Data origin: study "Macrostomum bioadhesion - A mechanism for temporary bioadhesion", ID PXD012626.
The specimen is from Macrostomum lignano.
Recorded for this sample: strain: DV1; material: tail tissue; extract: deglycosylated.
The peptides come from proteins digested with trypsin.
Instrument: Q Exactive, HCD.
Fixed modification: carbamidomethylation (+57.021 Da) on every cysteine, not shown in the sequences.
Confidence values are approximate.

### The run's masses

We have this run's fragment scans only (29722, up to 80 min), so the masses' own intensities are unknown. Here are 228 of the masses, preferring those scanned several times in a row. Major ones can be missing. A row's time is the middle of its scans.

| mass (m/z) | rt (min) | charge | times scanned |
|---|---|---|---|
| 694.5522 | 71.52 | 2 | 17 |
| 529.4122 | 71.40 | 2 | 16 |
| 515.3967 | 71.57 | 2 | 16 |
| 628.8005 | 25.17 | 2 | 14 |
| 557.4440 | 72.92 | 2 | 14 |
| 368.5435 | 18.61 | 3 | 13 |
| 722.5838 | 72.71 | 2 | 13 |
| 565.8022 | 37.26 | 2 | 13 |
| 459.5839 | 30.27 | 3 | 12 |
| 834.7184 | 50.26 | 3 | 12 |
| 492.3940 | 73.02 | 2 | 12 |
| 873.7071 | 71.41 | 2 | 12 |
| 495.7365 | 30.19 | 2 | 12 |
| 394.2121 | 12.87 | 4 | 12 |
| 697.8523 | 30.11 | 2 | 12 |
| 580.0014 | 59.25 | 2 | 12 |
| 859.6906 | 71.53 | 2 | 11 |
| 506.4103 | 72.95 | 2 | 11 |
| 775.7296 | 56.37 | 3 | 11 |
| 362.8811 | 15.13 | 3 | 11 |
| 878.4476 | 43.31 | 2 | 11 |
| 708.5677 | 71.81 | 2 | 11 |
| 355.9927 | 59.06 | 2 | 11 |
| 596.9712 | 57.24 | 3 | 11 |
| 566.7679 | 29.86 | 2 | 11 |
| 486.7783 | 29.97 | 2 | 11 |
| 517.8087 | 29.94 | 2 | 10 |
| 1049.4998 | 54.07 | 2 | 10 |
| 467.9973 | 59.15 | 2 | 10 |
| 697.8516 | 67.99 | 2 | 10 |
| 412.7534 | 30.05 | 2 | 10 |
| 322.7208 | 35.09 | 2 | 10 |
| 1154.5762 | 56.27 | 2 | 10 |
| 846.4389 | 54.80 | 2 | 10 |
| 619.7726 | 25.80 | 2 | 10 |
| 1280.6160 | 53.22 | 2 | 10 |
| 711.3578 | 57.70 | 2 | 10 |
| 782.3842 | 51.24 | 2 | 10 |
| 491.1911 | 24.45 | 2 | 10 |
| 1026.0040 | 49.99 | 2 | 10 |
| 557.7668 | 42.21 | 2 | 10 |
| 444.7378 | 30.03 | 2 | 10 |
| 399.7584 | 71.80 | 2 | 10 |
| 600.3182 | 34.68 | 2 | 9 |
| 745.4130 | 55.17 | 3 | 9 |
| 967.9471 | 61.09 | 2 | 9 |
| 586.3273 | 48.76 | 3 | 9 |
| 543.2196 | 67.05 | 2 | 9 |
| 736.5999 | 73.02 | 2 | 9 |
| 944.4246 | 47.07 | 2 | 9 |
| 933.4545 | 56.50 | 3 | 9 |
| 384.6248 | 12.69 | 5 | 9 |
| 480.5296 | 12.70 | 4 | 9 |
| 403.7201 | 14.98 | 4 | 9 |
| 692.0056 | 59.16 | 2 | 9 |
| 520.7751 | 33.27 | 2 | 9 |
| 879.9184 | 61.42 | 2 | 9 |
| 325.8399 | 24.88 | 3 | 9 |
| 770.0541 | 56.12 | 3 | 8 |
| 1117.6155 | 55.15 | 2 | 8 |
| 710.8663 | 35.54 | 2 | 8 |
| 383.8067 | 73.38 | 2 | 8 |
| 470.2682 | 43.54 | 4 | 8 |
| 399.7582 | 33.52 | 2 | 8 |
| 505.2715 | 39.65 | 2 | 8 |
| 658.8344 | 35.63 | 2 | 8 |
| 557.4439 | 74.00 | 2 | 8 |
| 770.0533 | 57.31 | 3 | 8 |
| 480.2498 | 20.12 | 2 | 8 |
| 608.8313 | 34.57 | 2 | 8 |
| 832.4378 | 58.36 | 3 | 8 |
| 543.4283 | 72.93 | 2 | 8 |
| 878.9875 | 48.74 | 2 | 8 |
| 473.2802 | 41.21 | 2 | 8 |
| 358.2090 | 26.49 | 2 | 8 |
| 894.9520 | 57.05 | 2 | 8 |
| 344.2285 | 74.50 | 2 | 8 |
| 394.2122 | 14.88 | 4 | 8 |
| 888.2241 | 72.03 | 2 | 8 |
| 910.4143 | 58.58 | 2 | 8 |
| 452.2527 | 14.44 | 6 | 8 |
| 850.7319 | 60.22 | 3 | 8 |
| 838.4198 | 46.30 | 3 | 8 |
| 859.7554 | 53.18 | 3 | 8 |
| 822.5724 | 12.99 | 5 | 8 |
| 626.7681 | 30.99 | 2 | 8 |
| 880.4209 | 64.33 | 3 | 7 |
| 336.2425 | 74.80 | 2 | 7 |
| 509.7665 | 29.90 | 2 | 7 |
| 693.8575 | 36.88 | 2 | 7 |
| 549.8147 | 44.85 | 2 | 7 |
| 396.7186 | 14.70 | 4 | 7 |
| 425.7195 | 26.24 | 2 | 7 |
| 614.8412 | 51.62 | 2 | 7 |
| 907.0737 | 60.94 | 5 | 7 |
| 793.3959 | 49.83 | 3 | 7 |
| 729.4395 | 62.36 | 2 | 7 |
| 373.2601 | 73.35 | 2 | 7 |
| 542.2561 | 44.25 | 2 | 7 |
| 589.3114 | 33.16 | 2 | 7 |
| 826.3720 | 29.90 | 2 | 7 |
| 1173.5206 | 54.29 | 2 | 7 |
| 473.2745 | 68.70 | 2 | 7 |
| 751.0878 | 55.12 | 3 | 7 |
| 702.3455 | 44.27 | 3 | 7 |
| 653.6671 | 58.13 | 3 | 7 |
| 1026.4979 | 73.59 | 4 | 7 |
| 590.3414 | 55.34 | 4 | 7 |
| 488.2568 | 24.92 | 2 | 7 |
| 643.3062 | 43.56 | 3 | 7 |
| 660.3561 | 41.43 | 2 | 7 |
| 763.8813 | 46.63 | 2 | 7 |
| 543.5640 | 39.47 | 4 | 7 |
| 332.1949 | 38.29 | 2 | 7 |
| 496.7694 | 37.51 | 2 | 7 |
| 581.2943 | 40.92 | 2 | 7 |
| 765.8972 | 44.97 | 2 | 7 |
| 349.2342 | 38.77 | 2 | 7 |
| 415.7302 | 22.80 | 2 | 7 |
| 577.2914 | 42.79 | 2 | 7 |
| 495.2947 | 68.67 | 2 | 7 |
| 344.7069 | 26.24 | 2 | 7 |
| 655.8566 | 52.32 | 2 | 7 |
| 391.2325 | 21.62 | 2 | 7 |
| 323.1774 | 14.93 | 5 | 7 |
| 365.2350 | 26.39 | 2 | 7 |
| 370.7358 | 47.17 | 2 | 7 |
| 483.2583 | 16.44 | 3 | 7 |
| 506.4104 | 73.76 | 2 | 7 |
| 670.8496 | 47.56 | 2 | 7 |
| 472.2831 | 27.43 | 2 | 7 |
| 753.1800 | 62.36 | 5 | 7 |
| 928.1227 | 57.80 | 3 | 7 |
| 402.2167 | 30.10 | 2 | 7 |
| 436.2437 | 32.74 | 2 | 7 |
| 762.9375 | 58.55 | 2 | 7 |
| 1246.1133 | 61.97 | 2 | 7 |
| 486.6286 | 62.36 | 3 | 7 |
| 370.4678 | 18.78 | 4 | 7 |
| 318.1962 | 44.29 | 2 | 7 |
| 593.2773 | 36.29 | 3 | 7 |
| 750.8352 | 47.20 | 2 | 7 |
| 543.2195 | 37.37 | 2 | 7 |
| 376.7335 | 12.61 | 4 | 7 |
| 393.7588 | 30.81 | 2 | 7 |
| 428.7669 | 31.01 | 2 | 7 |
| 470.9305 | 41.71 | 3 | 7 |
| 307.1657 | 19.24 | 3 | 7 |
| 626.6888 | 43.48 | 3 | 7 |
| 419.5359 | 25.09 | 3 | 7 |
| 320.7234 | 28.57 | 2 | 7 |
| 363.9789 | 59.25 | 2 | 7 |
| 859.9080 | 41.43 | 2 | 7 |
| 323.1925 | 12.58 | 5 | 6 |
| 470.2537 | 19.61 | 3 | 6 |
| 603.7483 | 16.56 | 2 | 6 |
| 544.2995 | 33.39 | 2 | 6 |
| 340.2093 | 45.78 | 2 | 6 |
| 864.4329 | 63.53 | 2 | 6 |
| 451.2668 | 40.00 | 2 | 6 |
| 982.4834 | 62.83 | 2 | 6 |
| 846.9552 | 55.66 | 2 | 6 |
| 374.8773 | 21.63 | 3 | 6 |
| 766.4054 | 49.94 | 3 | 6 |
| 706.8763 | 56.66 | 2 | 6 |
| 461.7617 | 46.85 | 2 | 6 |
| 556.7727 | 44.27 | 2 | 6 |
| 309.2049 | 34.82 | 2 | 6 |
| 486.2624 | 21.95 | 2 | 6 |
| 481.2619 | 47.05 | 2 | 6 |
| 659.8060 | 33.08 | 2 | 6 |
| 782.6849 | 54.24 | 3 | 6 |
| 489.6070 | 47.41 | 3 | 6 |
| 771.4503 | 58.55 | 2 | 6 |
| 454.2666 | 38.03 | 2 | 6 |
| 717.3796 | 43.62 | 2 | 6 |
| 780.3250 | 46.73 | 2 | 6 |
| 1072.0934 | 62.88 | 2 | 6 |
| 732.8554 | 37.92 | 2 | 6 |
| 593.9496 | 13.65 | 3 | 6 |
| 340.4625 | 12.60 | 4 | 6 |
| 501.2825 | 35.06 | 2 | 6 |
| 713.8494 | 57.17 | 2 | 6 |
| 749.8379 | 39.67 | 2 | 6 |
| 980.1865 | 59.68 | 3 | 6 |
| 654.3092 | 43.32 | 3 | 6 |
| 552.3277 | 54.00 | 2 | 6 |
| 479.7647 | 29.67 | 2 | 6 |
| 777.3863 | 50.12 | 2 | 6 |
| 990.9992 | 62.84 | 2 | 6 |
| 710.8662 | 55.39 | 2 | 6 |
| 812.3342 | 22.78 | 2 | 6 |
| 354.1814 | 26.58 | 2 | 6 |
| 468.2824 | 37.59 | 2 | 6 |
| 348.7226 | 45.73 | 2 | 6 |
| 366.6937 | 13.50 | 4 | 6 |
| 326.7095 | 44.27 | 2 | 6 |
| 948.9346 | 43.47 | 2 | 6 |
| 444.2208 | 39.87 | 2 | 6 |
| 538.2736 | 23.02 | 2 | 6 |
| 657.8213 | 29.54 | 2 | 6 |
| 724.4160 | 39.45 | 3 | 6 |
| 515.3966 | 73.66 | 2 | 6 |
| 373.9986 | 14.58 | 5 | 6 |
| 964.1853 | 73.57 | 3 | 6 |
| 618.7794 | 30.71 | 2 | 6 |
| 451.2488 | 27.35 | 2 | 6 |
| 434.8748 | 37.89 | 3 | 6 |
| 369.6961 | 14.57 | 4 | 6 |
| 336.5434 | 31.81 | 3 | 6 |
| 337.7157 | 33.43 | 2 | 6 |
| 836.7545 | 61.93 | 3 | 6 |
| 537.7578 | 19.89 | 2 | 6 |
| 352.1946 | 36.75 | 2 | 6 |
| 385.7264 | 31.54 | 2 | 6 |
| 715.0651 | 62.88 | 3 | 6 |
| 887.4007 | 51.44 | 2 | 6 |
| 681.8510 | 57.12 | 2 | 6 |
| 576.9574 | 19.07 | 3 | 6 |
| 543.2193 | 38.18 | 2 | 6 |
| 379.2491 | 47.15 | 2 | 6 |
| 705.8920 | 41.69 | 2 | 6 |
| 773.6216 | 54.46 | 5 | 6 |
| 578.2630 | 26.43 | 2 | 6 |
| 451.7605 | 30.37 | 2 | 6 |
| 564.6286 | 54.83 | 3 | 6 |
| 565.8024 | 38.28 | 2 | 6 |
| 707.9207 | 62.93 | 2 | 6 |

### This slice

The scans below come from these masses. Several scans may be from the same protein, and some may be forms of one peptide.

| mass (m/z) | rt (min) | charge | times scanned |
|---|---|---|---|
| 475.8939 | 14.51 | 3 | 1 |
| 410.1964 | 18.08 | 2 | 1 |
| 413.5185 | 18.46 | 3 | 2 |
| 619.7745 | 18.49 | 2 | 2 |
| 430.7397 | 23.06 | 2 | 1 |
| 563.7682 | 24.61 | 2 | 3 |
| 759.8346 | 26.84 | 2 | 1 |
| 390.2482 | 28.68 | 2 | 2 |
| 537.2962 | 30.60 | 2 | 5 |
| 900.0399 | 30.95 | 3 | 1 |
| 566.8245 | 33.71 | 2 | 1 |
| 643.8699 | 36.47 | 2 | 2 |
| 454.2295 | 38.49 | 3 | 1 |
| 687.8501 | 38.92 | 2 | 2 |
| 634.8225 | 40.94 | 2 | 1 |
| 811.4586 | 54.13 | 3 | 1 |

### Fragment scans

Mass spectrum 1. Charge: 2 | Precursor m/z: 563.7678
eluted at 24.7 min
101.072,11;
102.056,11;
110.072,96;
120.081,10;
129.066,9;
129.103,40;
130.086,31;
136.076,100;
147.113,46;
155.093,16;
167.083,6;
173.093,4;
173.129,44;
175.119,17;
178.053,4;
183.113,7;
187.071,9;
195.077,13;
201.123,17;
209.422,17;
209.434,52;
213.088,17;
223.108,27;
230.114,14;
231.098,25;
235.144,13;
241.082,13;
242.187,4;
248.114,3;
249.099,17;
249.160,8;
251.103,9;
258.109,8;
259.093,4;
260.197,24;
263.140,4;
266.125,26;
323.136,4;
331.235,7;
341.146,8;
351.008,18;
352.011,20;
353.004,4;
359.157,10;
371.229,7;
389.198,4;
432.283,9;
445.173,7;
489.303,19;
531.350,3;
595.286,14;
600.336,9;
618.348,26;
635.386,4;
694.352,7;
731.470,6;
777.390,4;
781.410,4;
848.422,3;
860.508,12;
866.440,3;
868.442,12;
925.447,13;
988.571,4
Leading candidate: EESYETQIK
Probability correct: 0.99
Close rivals: none
Protein: a variant or close relative of Tropomyosin (BOX15_Mlig001499g1, A0A267FWC7)
Ions assigned: immonium Y 136.08, y(1) 147.11, y(1)-H2O 129.10, y(1)-NH3 130.09, y(5) 618.35, a(2) 231.10, y(2) 260.20, y(4) 489.30, b(2)-H2O 241.08, y(7) 868.44, a(1) 102.06, immonium Q 101.07, int ETQ 359.16, y(5)-H2O 600.34, int ETQ-H2O 341.15, y(3)-NH3 371.23, y(6) 781.41, b(2) 259.09, y(2)-H2O 242.19

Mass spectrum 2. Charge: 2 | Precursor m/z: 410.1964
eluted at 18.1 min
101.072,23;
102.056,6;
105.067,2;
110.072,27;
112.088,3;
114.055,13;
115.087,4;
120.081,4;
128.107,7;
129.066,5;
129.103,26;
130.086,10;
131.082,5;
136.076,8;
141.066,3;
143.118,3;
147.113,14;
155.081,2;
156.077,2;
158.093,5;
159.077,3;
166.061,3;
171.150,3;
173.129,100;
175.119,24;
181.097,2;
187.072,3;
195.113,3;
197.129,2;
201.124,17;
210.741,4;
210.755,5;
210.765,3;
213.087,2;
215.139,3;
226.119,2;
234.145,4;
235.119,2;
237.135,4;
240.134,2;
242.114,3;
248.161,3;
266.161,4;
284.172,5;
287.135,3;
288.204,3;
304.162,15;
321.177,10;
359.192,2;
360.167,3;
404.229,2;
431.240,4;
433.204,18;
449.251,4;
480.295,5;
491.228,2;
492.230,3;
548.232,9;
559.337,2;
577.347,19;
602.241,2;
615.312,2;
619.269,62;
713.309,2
Leading candidate: SIADEER
Probability correct: 0.99
Close rivals: none
Protein: Tropomyosin (BOX15_Mlig001499g1, A0A267FWC7)
Ions assigned: a(2) 173.13, y(5) 619.27, y(1) 175.12, y(3) 433.20, b(2) 201.12, y(2) 304.16, y(4) 548.23, immonium E 102.06, y(1)-NH3 158.09, immonium R-NH3 112.09, int AD 187.07, int AD-CO 159.08, y(2)-NH3 287.14, y(5)-NH3 602.24

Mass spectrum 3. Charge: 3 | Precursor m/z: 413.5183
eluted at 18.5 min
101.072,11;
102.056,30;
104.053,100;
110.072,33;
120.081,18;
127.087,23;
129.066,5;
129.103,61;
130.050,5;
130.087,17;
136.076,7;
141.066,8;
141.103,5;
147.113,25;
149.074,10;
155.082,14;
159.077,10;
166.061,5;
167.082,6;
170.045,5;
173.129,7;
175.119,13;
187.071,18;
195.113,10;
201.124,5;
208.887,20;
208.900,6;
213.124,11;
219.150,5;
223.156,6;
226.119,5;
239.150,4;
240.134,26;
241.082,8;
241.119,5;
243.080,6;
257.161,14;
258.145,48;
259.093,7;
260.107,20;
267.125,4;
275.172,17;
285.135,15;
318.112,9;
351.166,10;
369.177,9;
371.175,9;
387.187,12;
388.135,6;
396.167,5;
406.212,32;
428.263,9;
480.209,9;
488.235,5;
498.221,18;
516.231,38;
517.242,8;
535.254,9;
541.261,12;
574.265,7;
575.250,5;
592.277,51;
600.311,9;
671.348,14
Leading candidate: KEEEMGEMQK
Probability correct: 0.99
Close rivals: none
Protein: Tropomyosin (BOX15_Mlig001499g1, A0A267FWC7)
Ions assigned: immonium M 104.05, y(1)-H2O 129.10, y(5) 592.28, b(2) 258.15, b(4) 516.23, y(3) 406.21, immonium E 102.06, b(2)-H2O 240.13, y(1) 147.11, int MQ 260.11, b(4)-H2O 498.22, int GE 187.07, y(2) 275.17, y(1)-NH3 130.09, y(2)-H2O 257.16, b(3) 387.19, immonium Q 101.07, int GE-CO 159.08, b(3)-H2O 369.18, y(4) 535.25, int EMG 318.11, y(4)-H2O 517.24, int EE-H2O 241.08, y(5)-H2O 574.27, int EE 259.09, int EEE 388.14, y(5)-NH3 575.25, a(4) 488.24, b(2)-NH3 241.12

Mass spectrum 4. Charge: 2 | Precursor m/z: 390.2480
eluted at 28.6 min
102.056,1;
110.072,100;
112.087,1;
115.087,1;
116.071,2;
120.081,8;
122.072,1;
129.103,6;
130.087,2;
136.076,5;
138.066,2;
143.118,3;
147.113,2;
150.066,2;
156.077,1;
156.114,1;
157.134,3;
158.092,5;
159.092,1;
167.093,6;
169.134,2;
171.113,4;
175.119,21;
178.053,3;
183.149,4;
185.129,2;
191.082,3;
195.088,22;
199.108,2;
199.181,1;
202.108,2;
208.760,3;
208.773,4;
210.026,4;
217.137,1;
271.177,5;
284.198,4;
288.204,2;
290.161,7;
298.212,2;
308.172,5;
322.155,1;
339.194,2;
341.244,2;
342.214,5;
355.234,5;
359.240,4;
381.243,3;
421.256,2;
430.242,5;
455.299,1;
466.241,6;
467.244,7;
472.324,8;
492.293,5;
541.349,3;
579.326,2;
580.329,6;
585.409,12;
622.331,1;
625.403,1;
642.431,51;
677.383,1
Leading candidate: HGLIALR
Probability correct: 0.99
Close rivals: none
Protein: Proteasome subunit alpha type-1 (BOX15_Mlig001384g1, A0A267FV37)
Ions assigned: immonium H 110.07, y(6) 642.43, b(2) 195.09, y(1) 175.12, y(5) 585.41, y(4) 472.32, b(3)-H2O 290.16, a(2) 167.09, y(2)-NH3 271.18, b(5) 492.29, y(1)-NH3 158.09, b(3) 308.17, int GLIA 355.23, y(3)-NH3 342.21, y(3) 359.24, int GLI 284.20, int GL 171.11, parent-H2O²⁺ 381.24, int GL-CO 143.12, int IA-CO 157.13, int IA 185.13, y(2) 288.20, b(4) 421.26, int LIA 298.21, immonium R-NH3 112.09, y(4)-NH3 455.30, y(6)-NH3 625.40

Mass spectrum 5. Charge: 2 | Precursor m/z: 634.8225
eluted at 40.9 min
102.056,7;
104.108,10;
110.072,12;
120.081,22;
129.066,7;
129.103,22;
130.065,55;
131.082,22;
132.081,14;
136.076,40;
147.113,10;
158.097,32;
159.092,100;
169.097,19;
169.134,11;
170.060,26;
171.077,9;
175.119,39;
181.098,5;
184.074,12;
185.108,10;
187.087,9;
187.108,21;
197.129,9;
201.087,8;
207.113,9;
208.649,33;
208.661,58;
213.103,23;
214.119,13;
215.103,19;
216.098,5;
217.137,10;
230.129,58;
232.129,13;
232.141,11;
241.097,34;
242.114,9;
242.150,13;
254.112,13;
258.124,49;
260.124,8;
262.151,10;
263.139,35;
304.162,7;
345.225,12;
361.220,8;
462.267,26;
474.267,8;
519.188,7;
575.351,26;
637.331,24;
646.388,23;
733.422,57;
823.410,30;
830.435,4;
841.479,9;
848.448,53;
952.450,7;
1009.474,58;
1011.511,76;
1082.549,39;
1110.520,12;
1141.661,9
Leading candidate: WAYDSALTVSR
Probability correct: 0.90
Close rivals: none
Protein: Proteasome subunit alpha type-1 (BOX15_Mlig001384g1, A0A267FV37)
Ions assigned: immonium W 159.09, y(9) 1011.51, a(2) 230.13, y(7) 733.42, y(8) 848.45, b(2) 258.12, immonium Y 136.08, y(1) 175.12, y(10) 1082.55, y(4) 462.27, y(5) 575.35, y(6) 646.39, int VS 187.11, int VS-H2O 169.10, y(2) 262.15, y(3) 361.22, y(8)-H2O 830.44

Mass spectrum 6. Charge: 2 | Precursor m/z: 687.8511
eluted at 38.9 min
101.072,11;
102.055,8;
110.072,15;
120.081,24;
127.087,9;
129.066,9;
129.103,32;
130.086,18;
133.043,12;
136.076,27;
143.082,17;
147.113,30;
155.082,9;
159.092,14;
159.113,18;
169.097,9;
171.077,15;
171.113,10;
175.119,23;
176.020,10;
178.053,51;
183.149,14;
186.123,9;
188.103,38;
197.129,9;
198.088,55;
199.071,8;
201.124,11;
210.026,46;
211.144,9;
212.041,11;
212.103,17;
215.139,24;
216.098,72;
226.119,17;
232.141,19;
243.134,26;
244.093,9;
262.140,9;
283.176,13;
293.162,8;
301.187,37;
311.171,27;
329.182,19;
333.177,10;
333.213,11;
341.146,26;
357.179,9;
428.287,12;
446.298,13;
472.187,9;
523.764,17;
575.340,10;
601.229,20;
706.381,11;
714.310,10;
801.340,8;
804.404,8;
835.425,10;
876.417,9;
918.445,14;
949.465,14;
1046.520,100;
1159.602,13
Leading candidate: NTLPNEMELSVK
Probability correct: 0.99
Close rivals: none
Protein: Proteasome subunit alpha type-1 (BOX15_Mlig001384g1, A0A267FV37)
Ions assigned: y(9) 1046.52, b(2) 216.10, b(2)-H2O 198.09, a(2) 188.10, a(3) 301.19, y(1)-H2O 129.10, y(1) 147.11, b(3)-H2O 311.17, int PNE 341.15, int EL 243.13, int TL 215.14, int PNEME 601.23, b(3) 329.18, y(1)-NH3 130.09, int PN 212.10, y(9)²⁺ 523.76, y(8) 949.47, int LP-CO 183.15, y(10) 1159.60, y(4) 446.30, y(4)-H2O 428.29, int LS 201.12, y(6) 706.38, y(3) 333.21, int PNEMEL 714.31, y(5) 575.34, y(7) 835.43, int TL-H2O 197.13, int PNEM 472.19, int LP 211.14, int NE 244.09, b(2)-NH3 199.07, immonium E 102.06

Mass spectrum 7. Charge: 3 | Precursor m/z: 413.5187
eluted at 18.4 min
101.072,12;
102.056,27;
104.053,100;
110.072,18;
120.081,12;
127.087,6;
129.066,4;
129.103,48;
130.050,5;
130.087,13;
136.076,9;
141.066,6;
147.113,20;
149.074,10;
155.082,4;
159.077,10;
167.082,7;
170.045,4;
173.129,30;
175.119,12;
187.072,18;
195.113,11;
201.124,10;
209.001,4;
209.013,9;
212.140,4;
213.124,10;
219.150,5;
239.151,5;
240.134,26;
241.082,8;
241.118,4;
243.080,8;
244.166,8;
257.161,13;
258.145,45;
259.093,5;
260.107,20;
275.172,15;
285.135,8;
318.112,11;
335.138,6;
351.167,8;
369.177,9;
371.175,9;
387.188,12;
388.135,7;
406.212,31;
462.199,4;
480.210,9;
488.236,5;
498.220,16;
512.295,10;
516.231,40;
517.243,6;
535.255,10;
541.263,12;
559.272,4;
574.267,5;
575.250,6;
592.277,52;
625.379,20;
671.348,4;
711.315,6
The same precursor as scan 3 and at about the same time. Recurring here: that scan's b(2), b(3), b(4), y(1), y(2), y(3), y(4) and y(5).
Leading candidate: KEEEMGEMQK
Probability correct: 0.99
Close rivals: none
Protein: Tropomyosin (BOX15_Mlig001499g1, A0A267FWC7)
Ions assigned: immonium M 104.05, y(5) 592.28, y(1)-H2O 129.10, b(2) 258.15, b(4) 516.23, y(3) 406.21, immonium E 102.06, b(2)-H2O 240.13, y(1) 147.11, int MQ 260.11, int GE 187.07, b(4)-H2O 498.22, y(2) 275.17, y(1)-NH3 130.09, y(2)-H2O 257.16, b(3) 387.19, immonium Q 101.07, int EMG 318.11, y(4) 535.26, int GE-CO 159.08, b(3)-H2O 369.18, int EE-H2O 241.08, int EEE 388.14, y(4)-H2O 517.24, y(5)-NH3 575.25, int EE 259.09, a(4) 488.24, y(5)-H2O 574.27, b(2)-NH3 241.12

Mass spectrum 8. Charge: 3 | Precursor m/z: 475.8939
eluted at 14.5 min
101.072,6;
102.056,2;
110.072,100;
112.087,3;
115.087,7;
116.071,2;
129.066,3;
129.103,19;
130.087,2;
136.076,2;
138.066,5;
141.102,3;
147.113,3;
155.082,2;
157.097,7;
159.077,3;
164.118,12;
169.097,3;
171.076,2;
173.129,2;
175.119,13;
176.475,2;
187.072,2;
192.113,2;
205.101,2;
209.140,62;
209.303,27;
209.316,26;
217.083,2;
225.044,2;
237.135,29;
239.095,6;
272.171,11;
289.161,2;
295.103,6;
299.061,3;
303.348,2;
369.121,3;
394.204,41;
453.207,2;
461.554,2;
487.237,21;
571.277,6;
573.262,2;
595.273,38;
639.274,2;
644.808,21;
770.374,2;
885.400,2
Leading candidate: HVTDADAQCRPR
Probability correct: 0.99
Close rivals: none
Protein: PH domain-containing protein (BOX15_Mlig006667g2, A0A267FTR6)
Ions assigned: immonium H 110.07, a(2) 209.14, y(6)²⁺ 394.20, y(10)²⁺ 595.27, b(2) 237.14, y(8)²⁺ 487.24, y(11)²⁺ 644.81, y(1) 175.12, y(2) 272.17, y(4)-NH3 571.28, immonium Q 101.07, int DA-CO 159.08, immonium R-NH3 112.09, int DA 187.07, int TD 217.08, b(6) 639.27, y(6)-NH3 770.37, y(7)-NH3 885.40, b(4) 453.21

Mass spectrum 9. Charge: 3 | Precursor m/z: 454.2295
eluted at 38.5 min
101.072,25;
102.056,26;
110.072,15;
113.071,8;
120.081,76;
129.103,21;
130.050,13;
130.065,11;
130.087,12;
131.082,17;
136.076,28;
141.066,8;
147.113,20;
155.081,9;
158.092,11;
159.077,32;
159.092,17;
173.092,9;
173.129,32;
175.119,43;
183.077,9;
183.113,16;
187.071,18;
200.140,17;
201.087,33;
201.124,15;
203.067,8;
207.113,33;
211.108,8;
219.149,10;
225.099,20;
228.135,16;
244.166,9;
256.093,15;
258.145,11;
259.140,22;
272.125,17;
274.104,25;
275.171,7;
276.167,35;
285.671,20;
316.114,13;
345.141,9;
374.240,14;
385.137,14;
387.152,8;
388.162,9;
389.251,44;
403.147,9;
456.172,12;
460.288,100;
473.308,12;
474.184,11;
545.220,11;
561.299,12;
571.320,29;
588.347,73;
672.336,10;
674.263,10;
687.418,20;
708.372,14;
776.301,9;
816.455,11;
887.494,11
Leading candidate: ASDAEAEVQALTR
Probability correct: 0.99
Close rivals: none
Protein: Tropomyosin (BOX15_Mlig001499g1, A0A267FWC7)
Ions assigned: y(4) 460.29, y(5) 588.35, y(3) 389.25, y(1) 175.12, y(2) 276.17, int AE 201.09, b(2) 159.08, y(5)-NH3 571.32, immonium E 102.06, immonium Q 101.07, b(3) 274.10, y(2)-NH3 259.14, y(6) 687.42, y(5)-H2O²⁺ 285.67, int DA 187.07, a(2) 131.08, int VQ-CO 200.14, int AEA 272.13, int VQ 228.14, b(3)-H2O 256.09, int DAE 316.11, b(5)-H2O 456.17, b(5) 474.18, y(8) 887.49, y(1)-NH3 158.09, y(7) 816.46, b(6) 545.22, b(7) 674.26, b(4) 345.14, int AE-H2O 183.08, int SDAE 403.15, int AE-CO 173.09, int SD 203.07, b(2)-H2O 141.07, int DAEA 387.15

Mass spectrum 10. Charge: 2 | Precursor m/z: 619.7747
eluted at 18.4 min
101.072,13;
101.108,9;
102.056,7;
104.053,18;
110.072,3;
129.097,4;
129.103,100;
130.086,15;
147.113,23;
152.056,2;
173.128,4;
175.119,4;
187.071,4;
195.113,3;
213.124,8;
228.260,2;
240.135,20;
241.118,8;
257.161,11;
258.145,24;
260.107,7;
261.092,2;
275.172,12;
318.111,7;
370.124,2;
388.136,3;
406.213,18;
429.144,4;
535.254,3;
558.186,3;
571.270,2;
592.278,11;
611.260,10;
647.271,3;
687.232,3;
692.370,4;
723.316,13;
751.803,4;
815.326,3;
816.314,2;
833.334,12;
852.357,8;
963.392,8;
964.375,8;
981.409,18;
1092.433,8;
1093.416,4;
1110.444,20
The same neutral mass as scan 7, in a different charge state and at about the same time. The peaks in common include scan 7's b(2), y(1), y(2), y(3), y(4) and y(5).
Leading candidate: KEEEMGEMQK
Probability correct: 0.99
Close rivals: none
Protein: Tropomyosin (BOX15_Mlig001499g1, A0A267FWC7)
Ions assigned: y(1)-H2O 129.10, b(2) 258.15, y(1) 147.11, b(2)-H2O 240.14, y(9) 1110.44, y(8) 981.41, immonium M 104.05, y(3) 406.21, y(1)-NH3 130.09, immonium Q 101.07, y(6) 723.32, b(7) 833.33, y(2) 275.17, y(5) 592.28, y(2)-H2O 257.16, parent-NH3²⁺ 611.26, a(1) 101.11, y(7) 852.36, b(2)-NH3 241.12, b(8) 964.38, y(8)-H2O 963.39, b(9) 1092.43, int MQ 260.11, int EMG 318.11, immonium E 102.06, int GE 187.07, y(9)-NH3 1093.42, b(7)-H2O 815.33, y(4) 535.25, int EEE 388.14, b(5) 647.27, b(7)-NH3 816.31, int EM 261.09, int EEE-H2O 370.12

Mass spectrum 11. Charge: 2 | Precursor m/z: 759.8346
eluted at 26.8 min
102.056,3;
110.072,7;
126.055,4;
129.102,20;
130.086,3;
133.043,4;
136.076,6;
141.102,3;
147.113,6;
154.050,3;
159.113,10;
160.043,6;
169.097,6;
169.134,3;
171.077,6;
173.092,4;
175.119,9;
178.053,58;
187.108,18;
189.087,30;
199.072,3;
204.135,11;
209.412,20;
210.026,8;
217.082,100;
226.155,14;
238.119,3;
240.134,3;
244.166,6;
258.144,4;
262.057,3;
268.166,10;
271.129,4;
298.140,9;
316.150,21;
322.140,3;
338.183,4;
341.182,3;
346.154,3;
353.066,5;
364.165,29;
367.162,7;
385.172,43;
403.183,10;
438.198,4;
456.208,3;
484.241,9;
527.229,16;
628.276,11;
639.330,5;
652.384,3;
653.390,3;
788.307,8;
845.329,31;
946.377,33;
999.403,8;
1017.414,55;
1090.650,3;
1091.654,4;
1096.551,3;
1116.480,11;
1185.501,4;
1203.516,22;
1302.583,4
Leading candidate: SEVSVATGCTYCGK
Probability correct: 0.99
Close rivals: none
Protein: UPAR/Ly6 domain-containing protein (BOX15_Mlig008601g1, A0A267DRH2)
Ions assigned: b(2) 217.08, y(9) 1017.41, b(4)-H2O 385.17, y(8) 946.38, y(7) 845.33, a(2) 189.09, y(3) 364.17, y(11) 1203.52, b(3) 316.15, y(1)-H2O 129.10, y(2)-NH3 187.11, y(4) 527.23, y(10) 1116.48, y(2) 204.14, y(5) 628.28, b(4) 403.18, b(5)-H2O 484.24, b(3)-H2O 298.14, y(6) 788.31, y(9)-H2O 999.40, immonium Y 136.08, y(1) 147.11, int AT 173.09, int SVA 258.14, y(11)-H2O 1185.50, immonium C(cam) 133.04, y(12) 1302.58, immonium E 102.06, y(1)-NH3 130.09, y(3)-H2O 346.15, int SVA-H2O 240.13, b(2)-H2O 199.07

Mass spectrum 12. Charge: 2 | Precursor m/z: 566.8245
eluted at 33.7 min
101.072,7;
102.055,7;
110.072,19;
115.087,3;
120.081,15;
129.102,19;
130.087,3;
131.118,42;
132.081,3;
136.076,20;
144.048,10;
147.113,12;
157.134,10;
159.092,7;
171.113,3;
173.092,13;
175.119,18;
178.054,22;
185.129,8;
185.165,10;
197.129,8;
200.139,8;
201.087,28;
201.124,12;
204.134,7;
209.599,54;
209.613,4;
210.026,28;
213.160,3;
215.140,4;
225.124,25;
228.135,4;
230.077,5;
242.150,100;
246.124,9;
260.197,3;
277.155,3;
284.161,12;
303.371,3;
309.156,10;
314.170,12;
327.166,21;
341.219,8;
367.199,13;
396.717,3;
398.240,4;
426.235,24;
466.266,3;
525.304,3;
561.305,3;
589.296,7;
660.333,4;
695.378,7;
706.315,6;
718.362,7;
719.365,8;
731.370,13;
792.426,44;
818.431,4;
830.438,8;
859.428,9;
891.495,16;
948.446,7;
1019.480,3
Leading candidate: LQVPTQVYGK
Probability correct: 0.99
Close rivals: none
Protein: Proteasome subunit alpha type-1 (BOX15_Mlig001384g1, A0A267FV37)
Ions assigned: b(2) 242.15, y(7) 792.43, b(2)-NH3 225.12, int QVPT 426.24, int PTQ 327.17, immonium Y 136.08, y(1)-H2O 129.10, y(8) 891.50, y(3) 367.20, y(1) 147.11, int PTQ-H2O 309.16, b(3) 341.22, y(2) 204.13, int PTQVY 589.30, immonium Q 101.07, y(6) 695.38, y(4) 466.27, y(7)²⁺ 396.72, y(1)-NH3 130.09

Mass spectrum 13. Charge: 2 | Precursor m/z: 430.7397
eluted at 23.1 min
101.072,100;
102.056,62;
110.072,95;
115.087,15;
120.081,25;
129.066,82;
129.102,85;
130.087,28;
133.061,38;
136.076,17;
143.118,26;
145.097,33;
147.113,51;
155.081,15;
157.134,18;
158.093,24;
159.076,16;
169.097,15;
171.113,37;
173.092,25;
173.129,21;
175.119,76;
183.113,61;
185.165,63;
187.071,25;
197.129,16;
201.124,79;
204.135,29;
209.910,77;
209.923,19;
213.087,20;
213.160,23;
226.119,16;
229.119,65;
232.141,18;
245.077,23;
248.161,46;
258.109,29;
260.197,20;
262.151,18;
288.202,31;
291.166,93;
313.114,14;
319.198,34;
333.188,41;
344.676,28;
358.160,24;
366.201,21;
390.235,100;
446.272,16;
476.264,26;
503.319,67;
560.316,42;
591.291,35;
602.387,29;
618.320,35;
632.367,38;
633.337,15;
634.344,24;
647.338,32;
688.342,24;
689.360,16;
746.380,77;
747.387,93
Leading candidate: LDEIAATK
Probability correct: 0.99
Close rivals: none
Protein: Proteasome subunit alpha type-1 (BOX15_Mlig001384g1, A0A267FV37)
Ions assigned: y(4) 390.24, y(7) 747.39, y(1)-H2O 129.10, a(2) 201.12, y(5) 503.32, b(2) 229.12, immonium E 102.06, y(1) 147.11, y(2) 248.16, y(6) 632.37, y(3) 319.20, y(1)-NH3 130.09, b(3) 358.16

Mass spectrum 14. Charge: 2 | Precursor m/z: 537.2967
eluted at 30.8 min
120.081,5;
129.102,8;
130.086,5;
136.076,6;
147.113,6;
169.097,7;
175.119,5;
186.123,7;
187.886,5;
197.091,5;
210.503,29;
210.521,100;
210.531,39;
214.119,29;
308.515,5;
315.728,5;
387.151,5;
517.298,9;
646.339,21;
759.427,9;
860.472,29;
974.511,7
Leading candidate: VNTLEEQLK
Probability correct: 0.99
Close rivals: none
Protein: Tropomyosin (BOX15_Mlig001499g1, A0A267FWC7)
Ions assigned: y(7) 860.47, b(2) 214.12, y(5) 646.34, y(4) 517.30, y(6) 759.43, y(1)-H2O 129.10, y(8) 974.51, a(2) 186.12, y(1) 147.11, int EEQ 387.15, y(1)-NH3 130.09, b(2)-NH3 197.09

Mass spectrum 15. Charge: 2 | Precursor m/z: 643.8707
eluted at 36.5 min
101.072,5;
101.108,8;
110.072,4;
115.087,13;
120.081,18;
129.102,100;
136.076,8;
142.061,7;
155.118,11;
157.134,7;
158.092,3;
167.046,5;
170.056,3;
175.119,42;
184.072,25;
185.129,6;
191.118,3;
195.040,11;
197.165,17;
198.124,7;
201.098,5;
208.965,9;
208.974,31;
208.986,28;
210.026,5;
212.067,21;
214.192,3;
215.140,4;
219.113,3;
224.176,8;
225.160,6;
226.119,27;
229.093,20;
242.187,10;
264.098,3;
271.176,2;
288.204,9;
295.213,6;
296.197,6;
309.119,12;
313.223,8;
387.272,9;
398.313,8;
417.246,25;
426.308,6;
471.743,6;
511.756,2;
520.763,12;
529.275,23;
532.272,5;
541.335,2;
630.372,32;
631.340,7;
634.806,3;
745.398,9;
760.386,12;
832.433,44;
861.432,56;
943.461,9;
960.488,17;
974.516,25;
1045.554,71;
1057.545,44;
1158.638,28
Leading candidate: KLAITEVDLER
Probability correct: 0.95
Close rivals: none
Protein: Tropomyosin (BOX15_Mlig001499g1, A0A267FWC7)
Ions assigned: y(9) 1045.55, y(7) 861.43, y(1) 175.12, y(10) 1158.64, y(3) 417.25, y(8) 974.52, y(6) 760.39, b(2) 242.19, a(4) 398.31, b(3) 313.22, b(2)-H2O 224.18, a(1) 101.11, y(5) 631.34, b(3)-H2O 295.21, b(2)-NH3 225.16, b(3)-NH3 296.20, b(4) 426.31, y(4) 532.27, y(1)-NH3 158.09, a(2) 214.19

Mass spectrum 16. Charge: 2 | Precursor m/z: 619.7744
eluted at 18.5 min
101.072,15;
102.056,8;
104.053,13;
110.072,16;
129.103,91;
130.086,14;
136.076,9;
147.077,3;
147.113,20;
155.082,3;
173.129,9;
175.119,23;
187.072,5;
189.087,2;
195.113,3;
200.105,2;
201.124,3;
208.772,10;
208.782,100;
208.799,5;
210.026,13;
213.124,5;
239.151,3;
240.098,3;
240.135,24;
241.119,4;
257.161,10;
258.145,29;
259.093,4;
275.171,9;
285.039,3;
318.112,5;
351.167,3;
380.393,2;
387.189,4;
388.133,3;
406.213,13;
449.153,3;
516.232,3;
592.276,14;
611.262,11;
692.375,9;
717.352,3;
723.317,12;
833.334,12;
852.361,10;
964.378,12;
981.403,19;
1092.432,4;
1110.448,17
The same neutral mass as scan 7, in a different charge state and at about the same time. Recurring here: scan 7's b(2), b(3), b(4), y(1), y(2), y(3) and y(5).
Leading candidate: KEEEMGEMQK
Probability correct: 0.99
Close rivals: none
Protein: Tropomyosin (BOX15_Mlig001499g1, A0A267FWC7)
Ions assigned: y(1)-H2O 129.10, b(2) 258.15, b(2)-H2O 240.14, y(1) 147.11, y(8) 981.40, y(9) 1110.45, immonium Q 101.07, y(5) 592.28, y(1)-NH3 130.09, immonium M 104.05, y(3) 406.21, y(6) 723.32, b(7) 833.33, b(8) 964.38, parent-NH3²⁺ 611.26, y(7) 852.36, y(2)-H2O 257.16, y(2) 275.17, immonium E 102.06, int EMG 318.11, b(2)-NH3 241.12, b(3) 387.19, b(9) 1092.43, int EEE 388.13, b(4) 516.23, int MGEM 449.15

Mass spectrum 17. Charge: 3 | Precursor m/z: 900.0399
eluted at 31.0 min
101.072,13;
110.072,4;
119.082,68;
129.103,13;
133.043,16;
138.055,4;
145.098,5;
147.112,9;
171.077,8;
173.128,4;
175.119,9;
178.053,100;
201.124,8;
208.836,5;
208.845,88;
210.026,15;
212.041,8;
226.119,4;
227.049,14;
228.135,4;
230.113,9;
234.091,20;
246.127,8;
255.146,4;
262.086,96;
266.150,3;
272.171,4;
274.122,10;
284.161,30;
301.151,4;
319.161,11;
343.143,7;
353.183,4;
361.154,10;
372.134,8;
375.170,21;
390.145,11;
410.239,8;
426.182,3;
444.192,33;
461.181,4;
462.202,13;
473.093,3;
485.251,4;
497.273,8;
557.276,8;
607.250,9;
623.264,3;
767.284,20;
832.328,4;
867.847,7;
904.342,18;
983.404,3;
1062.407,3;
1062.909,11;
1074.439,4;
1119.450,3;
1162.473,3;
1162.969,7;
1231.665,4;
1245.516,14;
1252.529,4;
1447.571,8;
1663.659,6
Leading candidate: TCLSICTQATDSDGNGLHCCQGDK
Probability correct: 0.99
Close rivals: none
Protein: UPAR/Ly6 domain-containing protein (BOX15_Mlig008601g1, A0A267DRH2)
Ions assigned: b(2) 262.09, b(4)-H2O 444.19, b(3) 375.17, y(6) 767.28, a(2) 234.09, y(7) 904.34, immonium C(cam) 133.04, y(11) 1245.52, y(1)-H2O 129.10, immonium Q 101.07, b(4) 462.20, int CTQ 390.15, y(3) 319.16, int CLS 361.15, y(5) 607.25, y(1) 147.11, int CTQ-H2O 372.13, y(13) 1447.57, b(5)-H2O 557.28, y(16)²⁺ 867.85, int CLS-H2O 343.14, y(21)²⁺ 13C 1162.97, y(15) 1663.66, y(9) 1074.44, int CTQA 461.18, immonium H 110.07, y(15)²⁺ 832.33, y(3)-H2O 301.15, y(11)²⁺ 623.26, y(21)²⁺ 1162.47, y(19)²⁺ 1062.41

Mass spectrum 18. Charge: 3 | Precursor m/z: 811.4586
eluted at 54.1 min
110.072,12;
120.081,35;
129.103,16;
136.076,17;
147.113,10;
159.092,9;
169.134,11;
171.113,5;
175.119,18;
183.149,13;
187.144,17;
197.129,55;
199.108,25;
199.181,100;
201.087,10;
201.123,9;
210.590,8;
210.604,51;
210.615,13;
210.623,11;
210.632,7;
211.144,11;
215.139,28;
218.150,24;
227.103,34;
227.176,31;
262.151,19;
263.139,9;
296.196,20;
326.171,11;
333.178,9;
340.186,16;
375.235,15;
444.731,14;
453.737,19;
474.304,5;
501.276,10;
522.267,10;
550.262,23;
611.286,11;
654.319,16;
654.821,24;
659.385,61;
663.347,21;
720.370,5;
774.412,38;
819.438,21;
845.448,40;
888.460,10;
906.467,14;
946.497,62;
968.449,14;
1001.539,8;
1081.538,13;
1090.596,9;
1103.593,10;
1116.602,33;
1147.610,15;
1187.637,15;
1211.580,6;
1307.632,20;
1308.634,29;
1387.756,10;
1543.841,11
Leading candidate: IIPIDSHIGVSIAGLTADGQVLSR
Probability correct: 0.99
Close rivals: none
Protein: Proteasome subunit alpha type-1 (BOX15_Mlig001384g1, A0A267FV37)
Ions assigned: a(2) 199.18, y(9) 946.50, y(6) 659.39, y(8) 845.45, y(7) 774.41, y(11) 1116.60, b(2) 227.18, int PIDSH 550.26, int PIDSHI 663.35, y(2) 262.15, y(1) 175.12, y(3) 375.24, y(12) 1187.64, immonium H 110.07, y(16) 1543.84, int PID 326.17, y(22)²⁺ 1103.59, y(14) 1387.76, y(4) 474.30

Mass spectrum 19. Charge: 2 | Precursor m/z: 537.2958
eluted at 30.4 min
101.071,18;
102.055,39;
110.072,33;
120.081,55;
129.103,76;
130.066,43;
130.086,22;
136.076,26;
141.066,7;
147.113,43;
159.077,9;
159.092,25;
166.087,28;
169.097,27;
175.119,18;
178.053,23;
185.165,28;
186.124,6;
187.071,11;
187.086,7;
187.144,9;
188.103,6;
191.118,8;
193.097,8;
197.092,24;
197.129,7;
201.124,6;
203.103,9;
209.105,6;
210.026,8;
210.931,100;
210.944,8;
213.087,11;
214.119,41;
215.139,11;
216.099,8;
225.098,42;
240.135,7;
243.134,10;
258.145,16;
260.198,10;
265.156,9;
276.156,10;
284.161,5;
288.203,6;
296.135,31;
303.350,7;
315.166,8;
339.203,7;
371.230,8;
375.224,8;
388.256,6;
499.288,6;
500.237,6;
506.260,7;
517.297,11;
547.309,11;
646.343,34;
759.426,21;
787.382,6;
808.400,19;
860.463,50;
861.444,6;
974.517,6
The same precursor as scan 14 and at about the same time. Recurring here: that scan's b(2), y(1), y(4), y(5), y(6) and y(8).
Leading candidate: VNTLEEQLK
Probability correct: 0.99
Close rivals: none
Protein: Tropomyosin (BOX15_Mlig001499g1, A0A267FWC7)
Ions assigned: y(1)-H2O 129.10, y(1) 147.11, b(2) 214.12, immonium E 102.06, y(5) 646.34, b(2)-NH3 197.09, y(1)-NH3 130.09, y(6) 759.43, immonium Q 101.07, y(4) 517.30, y(2) 260.20, b(3) 315.17, y(3)-NH3 371.23, a(2) 186.12, y(8) 974.52, int LEEQ 500.24, y(4)-H2O 499.29, y(3) 388.26

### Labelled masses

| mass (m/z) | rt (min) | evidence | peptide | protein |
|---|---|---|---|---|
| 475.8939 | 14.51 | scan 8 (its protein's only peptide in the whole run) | HVTDADAQCRPR | PH domain-containing protein (A0A267FTR6) (rests on one peptide) |
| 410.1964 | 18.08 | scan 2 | SIADEER | Tropomyosin (A0A267FWC7) |
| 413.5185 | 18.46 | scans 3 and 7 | KEEEMGEMQK | Tropomyosin (A0A267FWC7) |
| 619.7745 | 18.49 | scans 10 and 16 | KEEEMGEMQK | Tropomyosin (A0A267FWC7) |
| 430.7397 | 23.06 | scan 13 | LDEIAATK | Proteasome subunit alpha type-1 (A0A267FV37) |
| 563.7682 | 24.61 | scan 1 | EESYETQIK | a variant or close relative of Tropomyosin (A0A267FWC7) |
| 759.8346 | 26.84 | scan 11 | SEVSVATGCTYCGK | UPAR/Ly6 domain-containing protein (A0A267DRH2) |
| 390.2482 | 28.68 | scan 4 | HGLIALR | Proteasome subunit alpha type-1 (A0A267FV37) |
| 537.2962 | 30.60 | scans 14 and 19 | VNTLEEQLK | Tropomyosin (A0A267FWC7) |
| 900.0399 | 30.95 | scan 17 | TCLSICTQATDSDGNGLHCCQGDK | UPAR/Ly6 domain-containing protein (A0A267DRH2) |
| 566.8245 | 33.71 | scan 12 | LQVPTQVYGK | Proteasome subunit alpha type-1 (A0A267FV37) |
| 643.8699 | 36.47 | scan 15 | KLAITEVDLER | Tropomyosin (A0A267FWC7) |
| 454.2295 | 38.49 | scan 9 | ASDAEAEVQALTR | Tropomyosin (A0A267FWC7) |
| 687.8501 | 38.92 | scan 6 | NTLPNEMELSVK | Proteasome subunit alpha type-1 (A0A267FV37) |
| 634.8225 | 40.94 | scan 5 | WAYDSALTVSR | Proteasome subunit alpha type-1 (A0A267FV37) |
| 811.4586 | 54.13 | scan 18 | IIPIDSHIGVSIAGLTADGQVLSR | Proteasome subunit alpha type-1 (A0A267FV37) |

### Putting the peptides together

- Scans 1, 2, 3, 7, 9, 10, 14, 15, 16 and 19: 6 peptides of Tropomyosin (BOX15_Mlig001499g1, A0A267FWC7) or of its close relatives.
- Scans 4, 5, 6, 12, 13 and 18: 6 peptides of Proteasome subunit alpha type-1 (BOX15_Mlig001384g1, A0A267FV37). These scans cover residues 63-86, 97-107, 116-125, 177-184 and 192-210 of its 280 residues.
- Scans 11 and 17: 2 peptides of UPAR/Ly6 domain-containing protein (BOX15_Mlig008601g1, A0A267DRH2). These scans cover residues 35-48 and 58-81 of its 110 residues.